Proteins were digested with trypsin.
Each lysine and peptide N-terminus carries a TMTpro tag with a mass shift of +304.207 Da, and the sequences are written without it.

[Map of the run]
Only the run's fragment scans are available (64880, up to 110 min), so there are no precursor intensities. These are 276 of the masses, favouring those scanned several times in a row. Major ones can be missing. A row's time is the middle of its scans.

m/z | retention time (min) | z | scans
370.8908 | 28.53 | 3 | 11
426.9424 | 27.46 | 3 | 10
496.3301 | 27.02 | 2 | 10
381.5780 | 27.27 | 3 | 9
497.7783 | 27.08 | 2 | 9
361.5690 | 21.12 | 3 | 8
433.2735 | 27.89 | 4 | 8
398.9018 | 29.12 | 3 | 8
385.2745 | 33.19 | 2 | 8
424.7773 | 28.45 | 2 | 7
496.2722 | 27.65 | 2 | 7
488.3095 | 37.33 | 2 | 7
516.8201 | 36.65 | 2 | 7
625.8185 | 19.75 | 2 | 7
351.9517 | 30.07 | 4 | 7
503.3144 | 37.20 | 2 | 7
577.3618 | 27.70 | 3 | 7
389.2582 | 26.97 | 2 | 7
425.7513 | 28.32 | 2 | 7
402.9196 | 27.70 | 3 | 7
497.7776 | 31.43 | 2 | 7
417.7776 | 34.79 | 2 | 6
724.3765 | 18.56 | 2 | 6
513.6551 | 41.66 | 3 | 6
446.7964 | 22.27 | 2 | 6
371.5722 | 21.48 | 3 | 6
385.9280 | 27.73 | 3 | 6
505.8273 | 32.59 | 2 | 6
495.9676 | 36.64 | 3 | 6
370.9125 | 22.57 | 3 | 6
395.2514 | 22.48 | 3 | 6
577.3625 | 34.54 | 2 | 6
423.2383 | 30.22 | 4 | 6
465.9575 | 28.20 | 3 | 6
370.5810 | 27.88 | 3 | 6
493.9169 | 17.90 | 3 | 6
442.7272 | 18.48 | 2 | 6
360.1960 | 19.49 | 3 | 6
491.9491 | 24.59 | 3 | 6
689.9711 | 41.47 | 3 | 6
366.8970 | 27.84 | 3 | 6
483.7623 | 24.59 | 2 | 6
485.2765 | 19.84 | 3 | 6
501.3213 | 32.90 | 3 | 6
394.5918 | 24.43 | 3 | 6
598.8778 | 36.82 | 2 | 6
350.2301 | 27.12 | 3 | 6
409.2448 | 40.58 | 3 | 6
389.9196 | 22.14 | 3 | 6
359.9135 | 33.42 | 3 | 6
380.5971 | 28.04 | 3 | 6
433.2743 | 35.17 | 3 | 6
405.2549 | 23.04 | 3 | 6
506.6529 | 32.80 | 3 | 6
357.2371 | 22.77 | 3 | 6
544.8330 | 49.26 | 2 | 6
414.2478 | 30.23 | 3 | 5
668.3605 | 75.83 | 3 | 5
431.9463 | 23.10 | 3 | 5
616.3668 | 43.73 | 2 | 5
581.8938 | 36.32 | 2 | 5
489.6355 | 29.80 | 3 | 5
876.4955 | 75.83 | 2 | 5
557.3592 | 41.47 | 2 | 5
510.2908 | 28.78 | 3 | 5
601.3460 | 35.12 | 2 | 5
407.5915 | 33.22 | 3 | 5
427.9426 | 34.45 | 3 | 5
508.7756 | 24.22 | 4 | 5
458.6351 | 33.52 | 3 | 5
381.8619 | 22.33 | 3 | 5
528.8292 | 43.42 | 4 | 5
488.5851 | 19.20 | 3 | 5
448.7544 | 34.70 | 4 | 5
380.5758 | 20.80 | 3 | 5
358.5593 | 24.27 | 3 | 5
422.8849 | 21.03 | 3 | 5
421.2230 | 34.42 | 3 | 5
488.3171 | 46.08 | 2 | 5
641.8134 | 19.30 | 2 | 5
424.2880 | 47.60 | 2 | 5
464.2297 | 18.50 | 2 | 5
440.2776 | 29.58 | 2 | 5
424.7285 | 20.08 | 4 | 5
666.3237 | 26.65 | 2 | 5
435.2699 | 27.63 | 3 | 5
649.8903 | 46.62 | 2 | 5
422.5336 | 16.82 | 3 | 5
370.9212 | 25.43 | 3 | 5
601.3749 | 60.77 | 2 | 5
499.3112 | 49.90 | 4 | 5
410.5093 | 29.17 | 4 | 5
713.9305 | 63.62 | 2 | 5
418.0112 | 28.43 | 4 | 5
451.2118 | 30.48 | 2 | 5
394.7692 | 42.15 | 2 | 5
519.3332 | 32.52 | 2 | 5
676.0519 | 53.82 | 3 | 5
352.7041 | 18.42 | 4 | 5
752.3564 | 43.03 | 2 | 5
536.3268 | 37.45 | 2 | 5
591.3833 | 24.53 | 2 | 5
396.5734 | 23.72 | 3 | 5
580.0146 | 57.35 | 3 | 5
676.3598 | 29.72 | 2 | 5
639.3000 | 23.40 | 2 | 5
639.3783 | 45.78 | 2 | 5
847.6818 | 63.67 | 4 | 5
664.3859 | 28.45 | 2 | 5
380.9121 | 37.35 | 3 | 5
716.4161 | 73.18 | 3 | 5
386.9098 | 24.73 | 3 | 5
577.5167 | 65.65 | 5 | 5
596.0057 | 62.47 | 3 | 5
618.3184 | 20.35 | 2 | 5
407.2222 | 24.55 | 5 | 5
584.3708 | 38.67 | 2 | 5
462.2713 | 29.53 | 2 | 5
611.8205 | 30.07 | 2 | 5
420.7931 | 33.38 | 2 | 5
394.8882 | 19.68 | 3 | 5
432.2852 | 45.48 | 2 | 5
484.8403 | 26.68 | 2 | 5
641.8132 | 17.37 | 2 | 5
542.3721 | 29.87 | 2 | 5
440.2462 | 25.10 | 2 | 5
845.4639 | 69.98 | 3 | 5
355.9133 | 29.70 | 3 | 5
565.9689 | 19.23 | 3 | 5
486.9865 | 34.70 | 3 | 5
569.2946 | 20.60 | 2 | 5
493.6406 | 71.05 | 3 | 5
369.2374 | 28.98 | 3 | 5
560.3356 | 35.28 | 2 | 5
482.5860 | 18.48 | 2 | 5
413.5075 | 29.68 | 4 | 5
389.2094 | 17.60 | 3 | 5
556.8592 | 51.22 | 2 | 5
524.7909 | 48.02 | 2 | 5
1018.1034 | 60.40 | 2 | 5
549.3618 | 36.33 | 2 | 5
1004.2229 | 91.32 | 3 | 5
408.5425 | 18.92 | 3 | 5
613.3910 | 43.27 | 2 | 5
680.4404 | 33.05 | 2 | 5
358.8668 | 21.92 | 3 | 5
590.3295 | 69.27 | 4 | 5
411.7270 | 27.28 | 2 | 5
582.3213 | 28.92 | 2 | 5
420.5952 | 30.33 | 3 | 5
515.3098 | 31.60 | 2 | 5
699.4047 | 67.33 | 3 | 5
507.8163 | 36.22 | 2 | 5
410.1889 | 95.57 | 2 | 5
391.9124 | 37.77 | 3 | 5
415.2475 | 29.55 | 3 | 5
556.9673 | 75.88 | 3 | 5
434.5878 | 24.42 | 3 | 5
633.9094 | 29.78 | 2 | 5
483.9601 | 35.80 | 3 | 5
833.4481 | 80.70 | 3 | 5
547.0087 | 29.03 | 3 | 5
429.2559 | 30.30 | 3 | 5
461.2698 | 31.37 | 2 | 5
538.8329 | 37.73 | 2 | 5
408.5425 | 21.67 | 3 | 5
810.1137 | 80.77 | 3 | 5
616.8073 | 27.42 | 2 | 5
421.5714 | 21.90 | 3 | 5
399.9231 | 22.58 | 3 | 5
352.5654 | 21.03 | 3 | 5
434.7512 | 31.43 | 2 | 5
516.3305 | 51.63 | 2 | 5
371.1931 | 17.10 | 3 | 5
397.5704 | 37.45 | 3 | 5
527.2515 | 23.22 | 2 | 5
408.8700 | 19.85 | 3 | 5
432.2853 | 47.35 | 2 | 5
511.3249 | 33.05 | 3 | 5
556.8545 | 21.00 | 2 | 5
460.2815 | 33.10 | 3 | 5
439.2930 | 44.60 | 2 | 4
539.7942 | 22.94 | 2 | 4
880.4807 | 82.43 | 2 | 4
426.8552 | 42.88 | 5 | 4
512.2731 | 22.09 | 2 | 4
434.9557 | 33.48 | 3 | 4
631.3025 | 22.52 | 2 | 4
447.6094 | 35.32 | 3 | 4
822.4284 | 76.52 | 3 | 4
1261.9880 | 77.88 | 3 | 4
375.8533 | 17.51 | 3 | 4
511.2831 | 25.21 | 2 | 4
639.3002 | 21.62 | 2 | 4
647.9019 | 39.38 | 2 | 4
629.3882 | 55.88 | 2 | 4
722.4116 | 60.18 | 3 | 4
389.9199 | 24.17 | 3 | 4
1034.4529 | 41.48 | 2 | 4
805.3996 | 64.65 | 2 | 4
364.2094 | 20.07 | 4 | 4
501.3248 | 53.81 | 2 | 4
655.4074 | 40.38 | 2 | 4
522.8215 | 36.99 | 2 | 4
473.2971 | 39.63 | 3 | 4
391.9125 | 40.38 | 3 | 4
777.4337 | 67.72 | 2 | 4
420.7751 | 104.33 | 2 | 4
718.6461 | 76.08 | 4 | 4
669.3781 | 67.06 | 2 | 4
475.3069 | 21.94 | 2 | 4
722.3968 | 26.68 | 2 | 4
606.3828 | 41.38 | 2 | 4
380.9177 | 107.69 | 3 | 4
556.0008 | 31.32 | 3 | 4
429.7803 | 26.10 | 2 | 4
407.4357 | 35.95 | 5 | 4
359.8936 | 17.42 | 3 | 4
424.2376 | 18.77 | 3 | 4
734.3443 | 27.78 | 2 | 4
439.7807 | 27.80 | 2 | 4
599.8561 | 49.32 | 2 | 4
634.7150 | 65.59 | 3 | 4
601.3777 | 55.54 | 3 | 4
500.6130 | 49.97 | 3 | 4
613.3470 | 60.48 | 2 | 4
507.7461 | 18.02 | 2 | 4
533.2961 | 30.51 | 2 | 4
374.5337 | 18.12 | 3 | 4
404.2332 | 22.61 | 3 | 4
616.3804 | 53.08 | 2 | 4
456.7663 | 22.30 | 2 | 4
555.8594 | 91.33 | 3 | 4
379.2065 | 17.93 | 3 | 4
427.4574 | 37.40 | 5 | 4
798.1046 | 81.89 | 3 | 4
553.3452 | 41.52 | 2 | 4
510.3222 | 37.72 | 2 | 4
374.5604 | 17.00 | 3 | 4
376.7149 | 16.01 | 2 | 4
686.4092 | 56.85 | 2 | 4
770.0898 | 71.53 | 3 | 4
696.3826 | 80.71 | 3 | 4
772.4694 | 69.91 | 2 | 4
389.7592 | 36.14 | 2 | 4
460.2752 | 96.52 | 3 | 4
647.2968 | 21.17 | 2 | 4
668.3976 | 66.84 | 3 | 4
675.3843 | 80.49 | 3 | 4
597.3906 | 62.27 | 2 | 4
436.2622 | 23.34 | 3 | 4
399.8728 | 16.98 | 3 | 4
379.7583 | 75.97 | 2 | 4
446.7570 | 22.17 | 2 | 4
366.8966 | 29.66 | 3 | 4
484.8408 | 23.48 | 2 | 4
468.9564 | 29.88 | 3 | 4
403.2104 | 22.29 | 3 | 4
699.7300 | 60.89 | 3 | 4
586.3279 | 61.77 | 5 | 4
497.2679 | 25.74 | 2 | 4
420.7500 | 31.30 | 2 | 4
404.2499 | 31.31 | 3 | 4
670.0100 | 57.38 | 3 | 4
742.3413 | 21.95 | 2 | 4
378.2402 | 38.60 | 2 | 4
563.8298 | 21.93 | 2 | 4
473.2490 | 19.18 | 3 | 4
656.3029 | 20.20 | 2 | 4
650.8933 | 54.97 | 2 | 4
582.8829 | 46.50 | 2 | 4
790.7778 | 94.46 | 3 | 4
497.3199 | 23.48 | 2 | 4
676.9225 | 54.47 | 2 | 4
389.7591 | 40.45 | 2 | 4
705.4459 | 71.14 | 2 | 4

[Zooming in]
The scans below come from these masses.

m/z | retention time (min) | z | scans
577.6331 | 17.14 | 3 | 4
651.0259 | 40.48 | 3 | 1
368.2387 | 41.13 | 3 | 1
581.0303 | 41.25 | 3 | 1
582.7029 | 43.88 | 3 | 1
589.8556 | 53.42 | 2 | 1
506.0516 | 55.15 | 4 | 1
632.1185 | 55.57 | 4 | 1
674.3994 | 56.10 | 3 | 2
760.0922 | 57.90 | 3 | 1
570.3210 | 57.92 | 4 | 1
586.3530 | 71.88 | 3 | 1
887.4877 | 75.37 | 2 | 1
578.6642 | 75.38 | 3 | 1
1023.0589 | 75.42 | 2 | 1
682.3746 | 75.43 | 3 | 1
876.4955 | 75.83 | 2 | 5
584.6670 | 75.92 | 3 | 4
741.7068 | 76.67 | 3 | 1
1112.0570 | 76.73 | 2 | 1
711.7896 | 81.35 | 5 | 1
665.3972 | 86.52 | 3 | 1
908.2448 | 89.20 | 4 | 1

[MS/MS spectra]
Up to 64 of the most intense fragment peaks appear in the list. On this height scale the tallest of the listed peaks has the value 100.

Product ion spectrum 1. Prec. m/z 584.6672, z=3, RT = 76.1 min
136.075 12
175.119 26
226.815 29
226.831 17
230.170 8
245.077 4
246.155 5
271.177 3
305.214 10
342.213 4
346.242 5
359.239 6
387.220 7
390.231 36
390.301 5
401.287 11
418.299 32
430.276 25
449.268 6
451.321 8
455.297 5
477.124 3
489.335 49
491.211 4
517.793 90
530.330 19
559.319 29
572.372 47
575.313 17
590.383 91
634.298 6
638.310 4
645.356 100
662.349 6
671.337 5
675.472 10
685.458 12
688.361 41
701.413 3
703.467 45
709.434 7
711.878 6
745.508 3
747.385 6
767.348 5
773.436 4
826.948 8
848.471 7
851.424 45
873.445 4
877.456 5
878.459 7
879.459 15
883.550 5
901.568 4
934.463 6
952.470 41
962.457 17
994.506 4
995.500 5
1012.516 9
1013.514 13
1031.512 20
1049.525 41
Marked peaks:
  136.075 Y immonium
  175.119 y1
  246.155 y2
  305.214 tag ion
  342.213 y3-NH3
  359.239 y3
  390.301 a1
  418.299 b1
  430.276 y4
  489.335 b2
  491.211 internal-PTYE
  559.319 y5
  572.372 b3-H2O
  590.383 b3
  671.337 y6-NH3
  675.472 a4
  685.458 b4-H2O
  688.361 y6
  703.467 b4
  851.424 y7
  883.550 b6-H2O
  901.568 b6
  934.463 y8-H2O
  952.470 y8
  1031.512 y9-H2O
  1049.525 y9
Candidate: LATLPTYEEAIAR (99%)

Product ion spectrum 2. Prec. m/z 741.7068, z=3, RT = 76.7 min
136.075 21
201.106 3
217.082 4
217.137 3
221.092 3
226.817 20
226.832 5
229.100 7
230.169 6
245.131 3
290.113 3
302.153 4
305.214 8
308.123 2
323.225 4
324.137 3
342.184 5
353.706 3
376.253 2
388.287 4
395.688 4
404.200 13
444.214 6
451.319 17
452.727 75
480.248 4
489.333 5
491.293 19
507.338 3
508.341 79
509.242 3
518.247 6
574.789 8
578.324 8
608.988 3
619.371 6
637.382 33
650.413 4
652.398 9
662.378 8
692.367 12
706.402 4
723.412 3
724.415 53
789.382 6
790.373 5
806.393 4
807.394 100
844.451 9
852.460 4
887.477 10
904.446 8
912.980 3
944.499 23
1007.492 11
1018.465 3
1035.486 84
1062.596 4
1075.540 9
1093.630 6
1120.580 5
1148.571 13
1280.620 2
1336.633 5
Marked peaks:
  136.075 Y immonium
  201.106 internal-PM-CO
  217.082 internal-SE
  217.137 internal-MI-CO
  221.092 internal-GY
  229.100 internal-PM
  245.131 internal-MI
  290.113 internal-GYS-H2O
  302.153 internal-IMG
  305.214 tag ion
  308.123 internal-GYS
  342.184 internal-PMI
  353.706 y4-H2O 2+
  451.319 y1
  491.293 b1
  508.341 y2
  578.324 b2
  619.371 y3-H2O
  637.382 y3
  692.367 b3
  706.402 y4-H2O
  724.415 y4
  789.382 b4-H2O
  790.373 b4-NH3
  807.394 b4
  887.477 y5
  904.446 b5
  944.499 y6
  1007.492 a6
  1018.465 b6-NH3
  1035.486 b6
  1075.540 y7
  1120.580 a7
  1148.571 b7
  1336.633 b9
Candidate: WSNDPMIMGYSEGK (99%)

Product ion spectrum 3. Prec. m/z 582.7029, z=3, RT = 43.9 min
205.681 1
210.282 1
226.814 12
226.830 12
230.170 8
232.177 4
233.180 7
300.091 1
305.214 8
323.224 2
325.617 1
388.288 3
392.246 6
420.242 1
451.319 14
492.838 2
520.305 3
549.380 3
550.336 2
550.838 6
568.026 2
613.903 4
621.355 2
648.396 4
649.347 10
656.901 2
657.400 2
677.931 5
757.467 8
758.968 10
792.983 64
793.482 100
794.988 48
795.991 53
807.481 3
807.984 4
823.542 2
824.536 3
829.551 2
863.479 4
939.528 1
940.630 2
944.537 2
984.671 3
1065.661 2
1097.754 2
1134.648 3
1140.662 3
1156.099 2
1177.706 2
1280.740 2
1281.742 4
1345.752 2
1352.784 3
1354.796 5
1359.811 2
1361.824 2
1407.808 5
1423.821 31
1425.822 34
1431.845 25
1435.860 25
Marked peaks:
  305.214 tag ion
  392.246 b1
  451.319 y1
  492.838 y3 2+
  520.305 b2
  549.380 y4 2+
  613.903 y5 2+
  621.355 a3
  648.396 b6 2+
  649.347 b3
  677.931 y6 2+
  863.479 b5
  984.671 y3
  1097.754 y4
Candidate: SQELTKK (90%)

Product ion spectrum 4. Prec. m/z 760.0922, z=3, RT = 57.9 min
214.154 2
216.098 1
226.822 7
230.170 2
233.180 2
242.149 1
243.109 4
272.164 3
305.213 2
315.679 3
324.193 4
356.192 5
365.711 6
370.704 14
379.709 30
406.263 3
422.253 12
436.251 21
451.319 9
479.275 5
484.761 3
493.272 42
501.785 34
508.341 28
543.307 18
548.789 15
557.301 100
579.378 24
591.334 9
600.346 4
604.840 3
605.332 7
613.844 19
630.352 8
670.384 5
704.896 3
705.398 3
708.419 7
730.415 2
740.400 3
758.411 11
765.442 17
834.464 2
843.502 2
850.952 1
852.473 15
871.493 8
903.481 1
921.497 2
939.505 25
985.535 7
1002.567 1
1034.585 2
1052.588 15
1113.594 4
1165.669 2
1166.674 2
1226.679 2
Marked peaks:
  214.154 internal-QI-CO
  216.098 internal-SQ
  242.149 internal-QI
  243.109 internal-NQ
  272.164 b2 2+
  305.213 tag ion
  315.679 b3 2+
  356.192 internal-QIN
  370.704 b4-H2O 2+
  379.709 b4 2+
  406.263 b1
  436.251 b5 2+
  451.319 y1
  484.761 b6-NH3 2+
  493.272 b6 2+
  508.341 y2
  548.789 b7-NH3 2+
  557.301 b7 2+
  579.378 y3
  604.840 b8-H2O 2+
  605.332 b8-NH3 2+
  613.844 b8 2+
  630.352 b3
  670.384 b9 2+
  704.896 b10-H2O 2+
  705.398 b10-H2O 2+ M+1
  708.419 y4
  730.415 a4
  740.400 b4-H2O
  758.411 b4
  765.442 y5
  834.464 y6-H2O
  843.502 a5
  852.473 y6
  871.493 b5
  921.497 y7-H2O
  939.505 y7
  985.535 b6
  1034.585 y8-H2O
  1052.588 y8
  1113.594 b7
  1165.669 y9
  1166.674 y9 M+1
  1226.679 b8
Candidate: THSQINQILSSGEAGK (99%)

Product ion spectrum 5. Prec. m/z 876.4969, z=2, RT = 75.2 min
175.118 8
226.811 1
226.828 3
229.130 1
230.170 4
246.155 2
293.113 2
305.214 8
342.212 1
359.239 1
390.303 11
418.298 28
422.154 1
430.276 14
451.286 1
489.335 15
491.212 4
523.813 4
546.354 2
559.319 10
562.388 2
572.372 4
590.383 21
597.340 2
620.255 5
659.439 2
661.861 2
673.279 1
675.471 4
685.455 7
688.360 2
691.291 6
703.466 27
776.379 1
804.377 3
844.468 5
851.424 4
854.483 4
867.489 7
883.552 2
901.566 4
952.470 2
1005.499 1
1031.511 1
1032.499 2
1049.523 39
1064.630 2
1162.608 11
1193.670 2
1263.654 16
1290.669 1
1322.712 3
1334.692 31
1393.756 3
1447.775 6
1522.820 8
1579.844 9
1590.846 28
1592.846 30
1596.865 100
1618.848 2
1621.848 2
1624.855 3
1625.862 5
Same neutral mass as scan 1, at another charge. Shared peaks include scan 1's y2, y3, y4, y5, y6, y7, y8 and y9.
Marked peaks:
  175.118 y1
  229.130 y2-NH3
  246.155 y2
  293.113 internal-YE
  305.214 tag ion
  342.212 y3-NH3
  359.239 y3
  390.303 a1
  418.298 b1
  422.154 internal-YEE
  430.276 y4
  489.335 b2
  491.212 internal-PTYE
  559.319 y5
  562.388 a3
  572.372 b3-H2O
  590.383 b3
  620.255 internal-PTYEE
  675.471 a4
  685.455 b4-H2O
  688.360 y6
  691.291 internal-PTYEEA
  703.466 b4
  851.424 y7
  867.489 precursor-H2O 2+
  883.552 b6-H2O
  901.566 b6
  952.470 y8
  1031.511 y9-H2O
  1032.499 y9-NH3
  1049.523 y9
  1064.630 b7
  1162.608 y10
  1193.670 b8
  1263.654 y11
  1322.712 b9
  1334.692 y12
  1393.756 b10
Candidate: LATLPTYEEAIAR (99%)

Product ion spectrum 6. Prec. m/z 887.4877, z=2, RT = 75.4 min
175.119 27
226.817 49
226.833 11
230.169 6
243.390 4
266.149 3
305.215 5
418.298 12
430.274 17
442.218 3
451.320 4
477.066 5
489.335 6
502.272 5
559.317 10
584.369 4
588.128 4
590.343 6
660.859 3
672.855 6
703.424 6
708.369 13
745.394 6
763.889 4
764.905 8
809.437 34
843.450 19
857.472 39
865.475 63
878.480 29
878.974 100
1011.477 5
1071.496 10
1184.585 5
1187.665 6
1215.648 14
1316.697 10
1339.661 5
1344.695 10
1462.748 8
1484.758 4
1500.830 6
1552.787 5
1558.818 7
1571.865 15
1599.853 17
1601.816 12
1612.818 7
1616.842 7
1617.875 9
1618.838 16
Compared with scan 1, the neutral mass is about 21.98 Da heavier. Recurring here: that scan's b1, b2, y1, y4 and y5. Moved by the same mass: that scan's y9 to 1071.496.
Marked peaks:
  175.119 y1
  305.215 tag ion
  418.298 b1
  430.274 y4
  489.335 b2
  559.317 y5
  878.480 precursor-H2O 2+
  878.974 precursor-NH3 2+
  1071.496 y9
  1184.585 y10
  1215.648 b8
  1316.697 a9
  1339.661 y12-NH3
  1344.695 b9
  1571.865 a12
  1599.853 b12
Candidate: LATLPTYEEAIAR with a sodium ion in place of a proton (+21.982 Da); the site is not settled (90%)

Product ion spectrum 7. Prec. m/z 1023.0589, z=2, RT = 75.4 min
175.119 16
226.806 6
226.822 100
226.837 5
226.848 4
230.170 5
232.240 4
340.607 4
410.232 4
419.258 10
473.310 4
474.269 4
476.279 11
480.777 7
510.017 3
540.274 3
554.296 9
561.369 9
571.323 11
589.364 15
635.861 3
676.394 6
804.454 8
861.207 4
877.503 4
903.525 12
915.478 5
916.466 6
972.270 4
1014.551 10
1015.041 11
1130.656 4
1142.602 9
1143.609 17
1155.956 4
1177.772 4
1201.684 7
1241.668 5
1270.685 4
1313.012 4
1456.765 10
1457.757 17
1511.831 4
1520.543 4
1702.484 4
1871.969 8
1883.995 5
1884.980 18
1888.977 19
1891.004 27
Marked peaks:
  175.119 y1
  419.258 b1
  474.269 y4
  476.279 b2
  554.296 y5-NH3
  561.369 a3
  571.323 y5
  589.364 b3
  676.394 b4
  804.454 b5
  903.525 b6
  915.478 y8
  1014.551 y9
  1130.656 b9
  1142.602 y11
  1201.684 b10
  1241.668 y12
  1456.765 y14
  1457.757 b12-NH3
Candidate: NGISQVGAVASWPIADR (99%)

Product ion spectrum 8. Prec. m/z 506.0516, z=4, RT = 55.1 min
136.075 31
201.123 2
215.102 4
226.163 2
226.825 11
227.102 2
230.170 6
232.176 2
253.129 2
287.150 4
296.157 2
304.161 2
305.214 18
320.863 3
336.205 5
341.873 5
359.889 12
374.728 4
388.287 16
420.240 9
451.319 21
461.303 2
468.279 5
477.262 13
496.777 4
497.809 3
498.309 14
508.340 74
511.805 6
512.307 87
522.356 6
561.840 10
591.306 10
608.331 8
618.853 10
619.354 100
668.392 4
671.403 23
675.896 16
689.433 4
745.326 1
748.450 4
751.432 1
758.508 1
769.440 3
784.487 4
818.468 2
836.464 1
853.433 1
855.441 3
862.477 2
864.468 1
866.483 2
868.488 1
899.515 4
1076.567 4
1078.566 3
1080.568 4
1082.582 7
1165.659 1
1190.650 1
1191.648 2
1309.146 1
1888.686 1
Marked peaks:
  136.075 Y immonium
  215.102 internal-VD
  226.163 y1 2+
  305.214 tag ion
  336.205 y3 2+
  420.240 b1
  451.319 y1
  477.262 b2
  508.340 y2
  512.307 b4 2+
  561.840 b5 2+
  591.306 b3
  619.354 b6 2+
  671.403 y3
  675.896 b7 2+
  784.487 y4
  899.515 y5
Candidate: DGNKVDLYGK (99%)

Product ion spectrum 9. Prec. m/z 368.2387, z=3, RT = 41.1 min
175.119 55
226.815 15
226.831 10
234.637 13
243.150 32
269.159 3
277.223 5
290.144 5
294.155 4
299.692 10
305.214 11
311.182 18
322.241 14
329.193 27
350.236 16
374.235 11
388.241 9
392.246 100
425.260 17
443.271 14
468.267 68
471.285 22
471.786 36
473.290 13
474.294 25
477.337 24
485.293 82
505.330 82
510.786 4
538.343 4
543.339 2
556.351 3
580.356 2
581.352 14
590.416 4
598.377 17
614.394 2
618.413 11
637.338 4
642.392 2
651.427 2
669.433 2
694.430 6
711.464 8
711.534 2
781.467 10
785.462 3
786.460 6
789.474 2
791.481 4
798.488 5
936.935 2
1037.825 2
Marked peaks:
  175.119 y1
  234.637 y4-NH3 2+
  243.150 y4 2+
  299.692 y5 2+
  305.214 tag ion
  311.182 internal-PGR
  388.241 y3
  392.246 b1
  468.267 y4-NH3
  477.337 a2
  485.293 y4
  505.330 b2
  581.352 y5-NH3
  590.416 a3
  598.377 y5
  618.413 b3
  694.430 y6-NH3
  711.464 y6
Candidate: SILPGRR (98%)

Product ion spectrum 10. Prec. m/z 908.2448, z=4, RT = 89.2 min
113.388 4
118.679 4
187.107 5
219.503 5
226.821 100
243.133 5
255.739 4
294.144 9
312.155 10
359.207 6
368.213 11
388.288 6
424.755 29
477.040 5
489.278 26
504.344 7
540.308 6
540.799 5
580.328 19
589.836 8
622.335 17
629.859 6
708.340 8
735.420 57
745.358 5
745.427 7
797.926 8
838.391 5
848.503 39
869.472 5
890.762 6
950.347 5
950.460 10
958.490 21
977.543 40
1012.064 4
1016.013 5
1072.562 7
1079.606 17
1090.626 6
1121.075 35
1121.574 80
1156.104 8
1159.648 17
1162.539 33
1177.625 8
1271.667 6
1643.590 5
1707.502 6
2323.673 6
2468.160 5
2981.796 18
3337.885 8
Marked peaks:
  622.335 b3
  708.340 y6
  735.420 b4
  797.926 y11 2+
  848.503 b5
  950.460 y8
  958.490 y14 2+
  977.543 b6
  1016.013 y15 2+
  1090.626 b7
  1121.075 y17 2+
  1121.574 y17 2+ M+1
  1159.648 b8-H2O
  1162.539 y10
  1177.625 y18 2+
Candidate: TDTLLEISVLPLDSYAKPDIEANYQGR (99%)

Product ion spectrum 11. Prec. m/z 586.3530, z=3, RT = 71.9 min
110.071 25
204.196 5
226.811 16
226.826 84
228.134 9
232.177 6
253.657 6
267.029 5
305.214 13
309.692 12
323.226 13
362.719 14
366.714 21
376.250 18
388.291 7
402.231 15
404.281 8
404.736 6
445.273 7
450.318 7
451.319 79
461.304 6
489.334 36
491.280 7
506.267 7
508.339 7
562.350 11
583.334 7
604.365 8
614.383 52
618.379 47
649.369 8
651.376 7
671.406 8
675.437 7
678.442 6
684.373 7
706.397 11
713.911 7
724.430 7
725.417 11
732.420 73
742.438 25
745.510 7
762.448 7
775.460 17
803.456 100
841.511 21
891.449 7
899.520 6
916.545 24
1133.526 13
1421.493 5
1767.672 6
Marked peaks:
  228.134 internal-VQ
  305.214 tag ion
  376.250 b1
  451.319 y1
  489.334 b2
  614.383 y2
  618.379 b3
  724.430 y3-H2O
  725.417 y3-NH3
  732.420 b4
  742.438 y3
  775.460 a5
  803.456 b5
  841.511 y4
  899.520 b6-NH3
  916.545 b6
Candidate: AIENAIVQYK (99%)

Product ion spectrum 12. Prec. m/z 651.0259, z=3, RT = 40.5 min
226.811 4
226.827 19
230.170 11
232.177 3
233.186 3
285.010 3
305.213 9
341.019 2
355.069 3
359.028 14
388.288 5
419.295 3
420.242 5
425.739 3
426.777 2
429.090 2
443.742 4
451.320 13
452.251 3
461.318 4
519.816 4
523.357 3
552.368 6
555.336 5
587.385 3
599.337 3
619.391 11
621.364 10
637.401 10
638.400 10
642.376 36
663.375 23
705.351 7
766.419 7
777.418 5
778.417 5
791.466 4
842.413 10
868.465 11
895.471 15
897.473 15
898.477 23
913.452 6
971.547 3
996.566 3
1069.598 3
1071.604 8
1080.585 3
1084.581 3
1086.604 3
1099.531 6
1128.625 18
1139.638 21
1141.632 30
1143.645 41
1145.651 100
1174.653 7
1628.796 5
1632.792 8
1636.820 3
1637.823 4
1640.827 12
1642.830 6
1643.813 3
Marked peaks:
  305.213 tag ion
  420.242 b1
  426.777 b2 2+
  519.816 b3 2+
  555.336 b4 2+
  705.351 y6
  766.419 y10 2+
  842.413 y7
  913.452 y8
  1099.531 y9
Candidate: DKWAHTSVQDR (90%)

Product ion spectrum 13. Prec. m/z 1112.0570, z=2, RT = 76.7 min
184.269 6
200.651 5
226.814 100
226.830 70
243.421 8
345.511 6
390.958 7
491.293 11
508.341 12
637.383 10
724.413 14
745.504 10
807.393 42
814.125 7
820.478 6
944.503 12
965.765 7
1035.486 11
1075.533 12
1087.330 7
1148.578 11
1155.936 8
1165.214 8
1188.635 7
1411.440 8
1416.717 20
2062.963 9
Same neutral mass as scan 2, at another charge and at about the same time. Recurring here: that scan's b4, b6, b7, y2, y3, y4, y6 and y7.
Marked peaks:
  491.293 b1
  508.341 y2
  637.383 y3
  724.413 y4
  807.393 b4
  944.503 y6
  1035.486 b6
  1075.533 y7
  1148.578 b7
  1416.717 y10
Candidate: WSNDPMIMGYSEGK (99%)

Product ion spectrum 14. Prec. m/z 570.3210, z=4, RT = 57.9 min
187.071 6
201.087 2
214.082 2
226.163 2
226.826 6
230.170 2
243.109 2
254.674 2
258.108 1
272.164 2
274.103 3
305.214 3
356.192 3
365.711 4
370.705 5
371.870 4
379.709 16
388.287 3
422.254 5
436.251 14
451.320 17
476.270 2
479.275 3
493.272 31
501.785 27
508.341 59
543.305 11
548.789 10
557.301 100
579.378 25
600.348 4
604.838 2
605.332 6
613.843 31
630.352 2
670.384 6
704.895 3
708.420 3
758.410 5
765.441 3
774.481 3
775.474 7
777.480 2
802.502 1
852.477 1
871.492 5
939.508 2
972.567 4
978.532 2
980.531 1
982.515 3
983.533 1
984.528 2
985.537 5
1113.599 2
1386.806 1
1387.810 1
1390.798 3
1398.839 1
Same neutral mass as scan 4, at another charge and at about the same time. The peaks in common include scan 4's b9 2+, y1, y2, y3, y4, y5, y6 and y7.
Marked peaks:
  187.071 internal-GE
  201.087 internal-EA
  226.163 y1 2+
  243.109 internal-NQ
  254.674 y2 2+
  258.108 internal-GEA
  272.164 b2 2+
  274.103 internal-SGE
  305.214 tag ion
  356.192 internal-QIN
  370.705 b4-H2O 2+
  379.709 b4 2+
  436.251 b5 2+
  451.320 y1
  493.272 b6 2+
  508.341 y2
  548.789 b7-NH3 2+
  557.301 b7 2+
  579.378 y3
  604.838 b8-H2O 2+
  605.332 b8-NH3 2+
  613.843 b8 2+
  630.352 b3
  670.384 b9 2+
  704.895 b10-H2O 2+
  708.420 y4
  758.410 b4
  765.441 y5
  852.477 y6
  871.492 b5
  939.508 y7
  985.537 b6
  1113.599 b7
Candidate: THSQINQILSSGEAGK (99%)

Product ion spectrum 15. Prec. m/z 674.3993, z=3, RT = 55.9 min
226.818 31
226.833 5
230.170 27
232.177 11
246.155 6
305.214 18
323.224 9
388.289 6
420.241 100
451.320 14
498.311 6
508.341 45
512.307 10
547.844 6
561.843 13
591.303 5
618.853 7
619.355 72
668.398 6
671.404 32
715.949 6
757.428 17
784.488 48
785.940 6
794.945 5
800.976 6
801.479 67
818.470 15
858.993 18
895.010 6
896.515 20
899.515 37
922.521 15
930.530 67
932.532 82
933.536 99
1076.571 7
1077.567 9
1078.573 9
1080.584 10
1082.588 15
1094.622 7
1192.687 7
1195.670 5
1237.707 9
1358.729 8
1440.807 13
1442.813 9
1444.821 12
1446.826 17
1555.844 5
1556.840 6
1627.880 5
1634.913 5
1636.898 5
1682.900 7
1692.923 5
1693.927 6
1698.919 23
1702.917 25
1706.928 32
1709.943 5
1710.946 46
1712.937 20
Same neutral mass as scan 8, at another charge. The peaks in common include scan 8's b4 2+, b5 2+, b6 2+, y1, y2, y3, y4 and y5.
Marked peaks:
  305.214 tag ion
  420.241 b1
  451.320 y1
  508.341 y2
  512.307 b4 2+
  561.843 b5 2+
  591.303 b3
  619.355 b6 2+
  668.398 precursor-H2O 3+
  671.404 y3
  715.949 y7 2+
  757.428 b8 2+
  784.488 y4
  785.940 b9 2+
  801.479 y9 2+
  899.515 y5
  1237.707 b6
Candidate: DGNKVDLYGK (99%)

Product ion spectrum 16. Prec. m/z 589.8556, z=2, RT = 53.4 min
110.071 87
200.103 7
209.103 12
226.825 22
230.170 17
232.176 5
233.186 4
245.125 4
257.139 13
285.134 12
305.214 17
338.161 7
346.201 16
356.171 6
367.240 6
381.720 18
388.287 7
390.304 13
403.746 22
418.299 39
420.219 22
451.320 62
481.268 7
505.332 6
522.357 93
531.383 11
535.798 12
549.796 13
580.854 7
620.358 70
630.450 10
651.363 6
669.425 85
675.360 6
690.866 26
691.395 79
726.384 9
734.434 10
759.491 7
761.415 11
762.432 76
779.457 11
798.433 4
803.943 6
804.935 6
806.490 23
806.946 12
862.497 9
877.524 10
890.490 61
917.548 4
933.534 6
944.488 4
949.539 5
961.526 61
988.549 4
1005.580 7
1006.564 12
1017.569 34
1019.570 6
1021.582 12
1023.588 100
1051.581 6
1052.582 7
Marked peaks:
  245.125 y2-NH3
  305.214 tag ion
  390.304 a1
  418.299 b1
  420.219 y4
  531.383 b2
  580.854 precursor-H2O 2+
  630.450 b3
  759.491 b4
  761.415 y7
Candidate: ILVEGTSR (90%)
Apparently also in the isolation window: ISDAAQAHFAK, charge 3, m/z 589.67; its peaks: y1 451.320, b2 505.332, y2 522.357, b3 620.358, y3 669.425, b4 691.395, b5 762.432, y5 877.524, b6 890.490, b7 961.526, y6 1005.580

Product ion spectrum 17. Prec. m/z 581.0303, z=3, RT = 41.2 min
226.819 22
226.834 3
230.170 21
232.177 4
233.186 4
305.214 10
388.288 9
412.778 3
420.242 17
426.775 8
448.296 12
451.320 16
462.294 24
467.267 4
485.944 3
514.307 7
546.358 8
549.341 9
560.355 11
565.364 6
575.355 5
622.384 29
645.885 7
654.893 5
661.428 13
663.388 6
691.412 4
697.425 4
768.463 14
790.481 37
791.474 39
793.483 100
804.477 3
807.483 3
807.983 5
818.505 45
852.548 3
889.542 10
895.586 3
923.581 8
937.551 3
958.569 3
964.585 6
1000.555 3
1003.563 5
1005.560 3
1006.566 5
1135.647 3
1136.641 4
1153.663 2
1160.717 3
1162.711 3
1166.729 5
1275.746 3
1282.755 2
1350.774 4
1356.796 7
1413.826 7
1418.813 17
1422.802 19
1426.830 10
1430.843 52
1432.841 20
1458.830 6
Marked peaks:
  305.214 tag ion
  420.242 b1
  426.775 b2 2+
  451.320 y1
  462.294 b3 2+
  560.355 b5 2+
  565.364 y2
  575.355 precursor-NH3 3+
  622.384 y3
  645.885 b7 2+
  661.428 y7 2+
  818.505 y5
  852.548 b2
  889.542 y6
  895.586 a3
  923.581 b3
Candidate: DKAPVGNK (99%)

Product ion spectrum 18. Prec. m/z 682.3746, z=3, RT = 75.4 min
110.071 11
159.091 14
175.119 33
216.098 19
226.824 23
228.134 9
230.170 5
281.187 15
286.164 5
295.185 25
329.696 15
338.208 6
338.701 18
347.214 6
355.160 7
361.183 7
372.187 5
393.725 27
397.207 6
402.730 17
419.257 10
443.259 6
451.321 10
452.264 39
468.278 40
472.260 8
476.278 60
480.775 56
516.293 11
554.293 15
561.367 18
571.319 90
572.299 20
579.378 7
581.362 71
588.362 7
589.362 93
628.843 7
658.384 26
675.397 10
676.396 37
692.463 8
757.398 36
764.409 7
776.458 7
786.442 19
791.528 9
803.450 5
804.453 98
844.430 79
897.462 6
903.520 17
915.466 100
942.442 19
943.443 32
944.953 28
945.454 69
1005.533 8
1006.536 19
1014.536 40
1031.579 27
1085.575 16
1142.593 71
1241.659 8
The same neutral mass as scan 7, in a different charge state and at about the same time. Shared peaks include that scan's b5, b6, y1, y5, y8, y9, y11 and y12.
Marked peaks:
  159.091 W immonium
  175.119 y1
  216.098 internal-SQ
  228.134 internal-QV
  286.164 y5 2+
  361.183 y3
  372.187 internal-SQVG
  397.207 internal-PIAD
  419.257 b1
  476.278 b2
  554.293 y5-NH3
  561.367 a3
  571.319 y5
  589.362 b3
  658.384 b4-H2O
  676.396 b4
  757.398 y6
  776.458 a5
  786.442 b5-H2O
  804.453 b5
  844.430 y7
  897.462 y8-H2O
  903.520 b6
  915.466 y8
  1014.536 y9
  1031.579 b8
  1085.575 y10
  1142.593 y11
  1241.659 y12
Candidate: NGISQVGAVASWPIADR (99%)
Apparently also in the isolation window: STVDGLEHLVIQK, charge 3, m/z 683.07; its peaks: y1 451.321, y2 579.378, y3 692.463, b5 764.409, y4 791.528, b7 1006.536

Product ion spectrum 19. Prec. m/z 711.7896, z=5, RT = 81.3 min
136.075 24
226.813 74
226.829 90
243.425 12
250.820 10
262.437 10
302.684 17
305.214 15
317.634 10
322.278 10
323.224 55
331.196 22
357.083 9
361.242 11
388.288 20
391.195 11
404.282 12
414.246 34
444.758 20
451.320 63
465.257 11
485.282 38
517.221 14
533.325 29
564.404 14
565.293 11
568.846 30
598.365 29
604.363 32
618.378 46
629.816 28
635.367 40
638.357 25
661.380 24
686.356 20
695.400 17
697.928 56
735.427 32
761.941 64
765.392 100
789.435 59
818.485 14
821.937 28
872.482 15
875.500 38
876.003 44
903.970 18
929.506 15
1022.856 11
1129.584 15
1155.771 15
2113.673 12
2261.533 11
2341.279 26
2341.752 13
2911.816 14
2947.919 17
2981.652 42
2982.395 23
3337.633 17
Marked peaks:
  136.075 Y immonium
  305.214 tag ion
  391.195 internal-INY
  404.282 b1
  414.246 y4
  465.257 y9 2+
  485.282 y5
  533.325 b2
  565.293 y11 2+
  598.365 y6
  604.363 b3
  629.816 y12 2+
  635.367 internal-SKD
  661.380 b4
  686.356 y13 2+
  735.427 y7
  761.941 b9 2+
  765.392 y15 2+
  789.435 b5
  818.485 b10 2+
  821.937 y16 2+
  872.482 y8
  875.500 b11 2+
  876.003 b11 2+ M+1
  929.506 y9
  1129.584 y11
Candidate: VEAGQVSKDINYLSALEEAGHHIAPAAR (99%)

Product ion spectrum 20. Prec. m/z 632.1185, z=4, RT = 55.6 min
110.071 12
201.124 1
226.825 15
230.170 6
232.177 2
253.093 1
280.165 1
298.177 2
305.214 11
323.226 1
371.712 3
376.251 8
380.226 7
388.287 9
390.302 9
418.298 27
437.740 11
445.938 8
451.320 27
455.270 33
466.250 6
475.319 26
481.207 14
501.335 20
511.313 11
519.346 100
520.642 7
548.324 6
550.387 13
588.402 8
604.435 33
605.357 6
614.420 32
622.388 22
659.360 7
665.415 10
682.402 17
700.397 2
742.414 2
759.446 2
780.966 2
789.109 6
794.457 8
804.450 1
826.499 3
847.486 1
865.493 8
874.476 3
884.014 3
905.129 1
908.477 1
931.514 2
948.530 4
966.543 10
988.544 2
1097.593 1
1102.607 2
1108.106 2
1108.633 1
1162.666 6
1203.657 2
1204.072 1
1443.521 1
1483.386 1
Marked peaks:
  110.071 H immonium
  201.124 internal-VT
  253.093 internal-HD
  280.165 internal-PVT-H2O
  298.177 internal-PVT
  305.214 tag ion
  376.251 b1
  380.226 b4 2+
  437.740 b5 2+
  451.320 y1
  455.270 b7 3+
  466.250 b6 2+
  475.319 b2
  520.642 b9 3+
  550.387 y2
  605.357 internal-DGK
  622.388 b3
  659.360 b13 3+
  665.415 y3
  682.402 b7 2+
  742.414 internal-HDGK
  759.446 b4
  794.457 y4
  826.499 y10 2+
  847.486 y5-H2O
  865.493 y5
  874.476 b5
  884.014 y11 2+
  948.530 y6-H2O
  966.543 y6
  988.544 b13 2+
  1162.666 y8
Candidate: AVFHDGKPVTAEDVK (99%)

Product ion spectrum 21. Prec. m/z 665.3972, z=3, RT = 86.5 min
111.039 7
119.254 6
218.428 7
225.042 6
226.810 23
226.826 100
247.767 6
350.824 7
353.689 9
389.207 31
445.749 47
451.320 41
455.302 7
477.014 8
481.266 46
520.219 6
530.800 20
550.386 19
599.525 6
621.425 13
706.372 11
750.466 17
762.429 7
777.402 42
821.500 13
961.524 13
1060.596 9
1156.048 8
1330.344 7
Marked peaks:
  451.320 y1
  550.386 y2
  621.425 y3
  706.372 b4
  750.466 y4
  777.402 b5
  821.500 y5
  961.524 b7
  1060.596 b8
Candidate: SNAEALAVIAEAVK (99%)

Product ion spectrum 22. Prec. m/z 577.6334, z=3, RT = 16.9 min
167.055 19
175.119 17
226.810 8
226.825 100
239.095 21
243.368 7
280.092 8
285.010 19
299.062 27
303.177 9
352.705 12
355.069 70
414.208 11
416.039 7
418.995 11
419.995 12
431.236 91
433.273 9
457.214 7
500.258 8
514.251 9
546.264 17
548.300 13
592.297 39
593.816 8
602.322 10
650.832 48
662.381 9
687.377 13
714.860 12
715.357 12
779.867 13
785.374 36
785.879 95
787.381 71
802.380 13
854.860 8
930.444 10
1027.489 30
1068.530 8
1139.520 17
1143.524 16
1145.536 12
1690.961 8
Marked peaks:
  175.119 y1
  303.177 y2
  352.705 b3 2+
  414.208 y3-NH3
  431.236 y3
  433.273 b1
  457.214 y7-NH3 2+
  514.251 y8 2+
  546.264 y4
  548.300 b2
  592.297 y9 2+
  650.832 b8 2+
  687.377 b3-NH3
  714.860 b9 2+
  715.357 b9 2+ M+1
  802.380 y6
  930.444 y7
  1027.489 y8
Candidate: QDRPQQQN(+0.98)QQR (99%)

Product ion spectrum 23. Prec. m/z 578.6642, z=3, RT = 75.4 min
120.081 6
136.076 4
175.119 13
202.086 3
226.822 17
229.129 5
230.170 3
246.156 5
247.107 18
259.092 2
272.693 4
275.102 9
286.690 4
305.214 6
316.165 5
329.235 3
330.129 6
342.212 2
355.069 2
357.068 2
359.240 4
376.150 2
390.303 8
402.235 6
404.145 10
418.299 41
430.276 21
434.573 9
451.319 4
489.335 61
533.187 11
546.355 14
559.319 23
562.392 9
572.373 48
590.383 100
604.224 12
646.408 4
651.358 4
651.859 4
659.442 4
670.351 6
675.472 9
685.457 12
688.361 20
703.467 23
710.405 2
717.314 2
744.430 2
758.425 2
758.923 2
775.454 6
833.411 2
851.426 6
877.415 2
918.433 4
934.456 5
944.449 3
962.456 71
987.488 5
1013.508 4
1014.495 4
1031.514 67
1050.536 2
Compared with scan 5, the neutral mass is about 18.01 Da lighter. Shared peaks include scan 5's b4, y1, y2, y3, y4, y5, y6 and y7. Shifted by that mass: that scan's y8 to 934.456, y9 to 1031.514.
Marked peaks:
  136.076 Y immonium
  175.119 y1
  229.129 y2-NH3
  246.156 y2
  247.107 internal-T(-18.01)Y
  259.092 internal-EE
  305.214 tag ion
  330.129 internal-EEA
  342.212 y3-NH3
  359.240 y3
  376.150 internal-T(-18.01)YE
  390.303 a1
  418.299 b1
  430.276 y4
  489.335 b2
  559.319 y5
  562.392 a3
  572.373 b3-H2O
  590.383 b3
  670.351 y6-H2O
  675.472 a4
  685.457 b4-H2O
  688.361 y6
  703.467 b4
  833.411 y7-H2O
  851.426 y7
  934.456 y8
  1013.508 y9-H2O
  1014.495 y9-NH3
  1031.514 y9
Candidate: LATLPT(-18.01)YEEAIAR (90%)

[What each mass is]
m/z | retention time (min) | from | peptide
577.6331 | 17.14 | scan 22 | QDRPQQQN(+0.98)QQR
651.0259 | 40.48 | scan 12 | DKWAHTSVQDR
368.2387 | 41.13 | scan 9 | SILPGRR
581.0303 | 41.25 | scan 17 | DKAPVGNK
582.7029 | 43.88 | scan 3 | SQELTKK
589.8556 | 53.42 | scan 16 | ILVEGTSR
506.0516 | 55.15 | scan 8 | DGNKVDLYGK
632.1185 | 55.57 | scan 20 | AVFHDGKPVTAEDVK
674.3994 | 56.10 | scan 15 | DGNKVDLYGK
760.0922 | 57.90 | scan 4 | THSQINQILSSGEAGK
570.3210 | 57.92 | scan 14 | THSQINQILSSGEAGK
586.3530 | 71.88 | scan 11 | AIENAIVQYK
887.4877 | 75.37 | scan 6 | LATLPTYEEAIAR plus a sodium ion in place of a proton (+21.982 Da), site not determined
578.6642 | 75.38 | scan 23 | LATLPT(-18.01)YEEAIAR
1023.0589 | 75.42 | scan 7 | NGISQVGAVASWPIADR
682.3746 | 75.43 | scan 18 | NGISQVGAVASWPIADR
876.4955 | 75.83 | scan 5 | LATLPTYEEAIAR
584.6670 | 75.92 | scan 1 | LATLPTYEEAIAR
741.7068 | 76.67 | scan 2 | WSNDPMIMGYSEGK
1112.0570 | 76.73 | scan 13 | WSNDPMIMGYSEGK
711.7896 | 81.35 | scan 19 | VEAGQVSKDINYLSALEEAGHHIAPAAR
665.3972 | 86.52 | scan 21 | SNAEALAVIAEAVK
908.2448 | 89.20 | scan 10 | TDTLLEISVLPLDSYAKPDIEANYQGR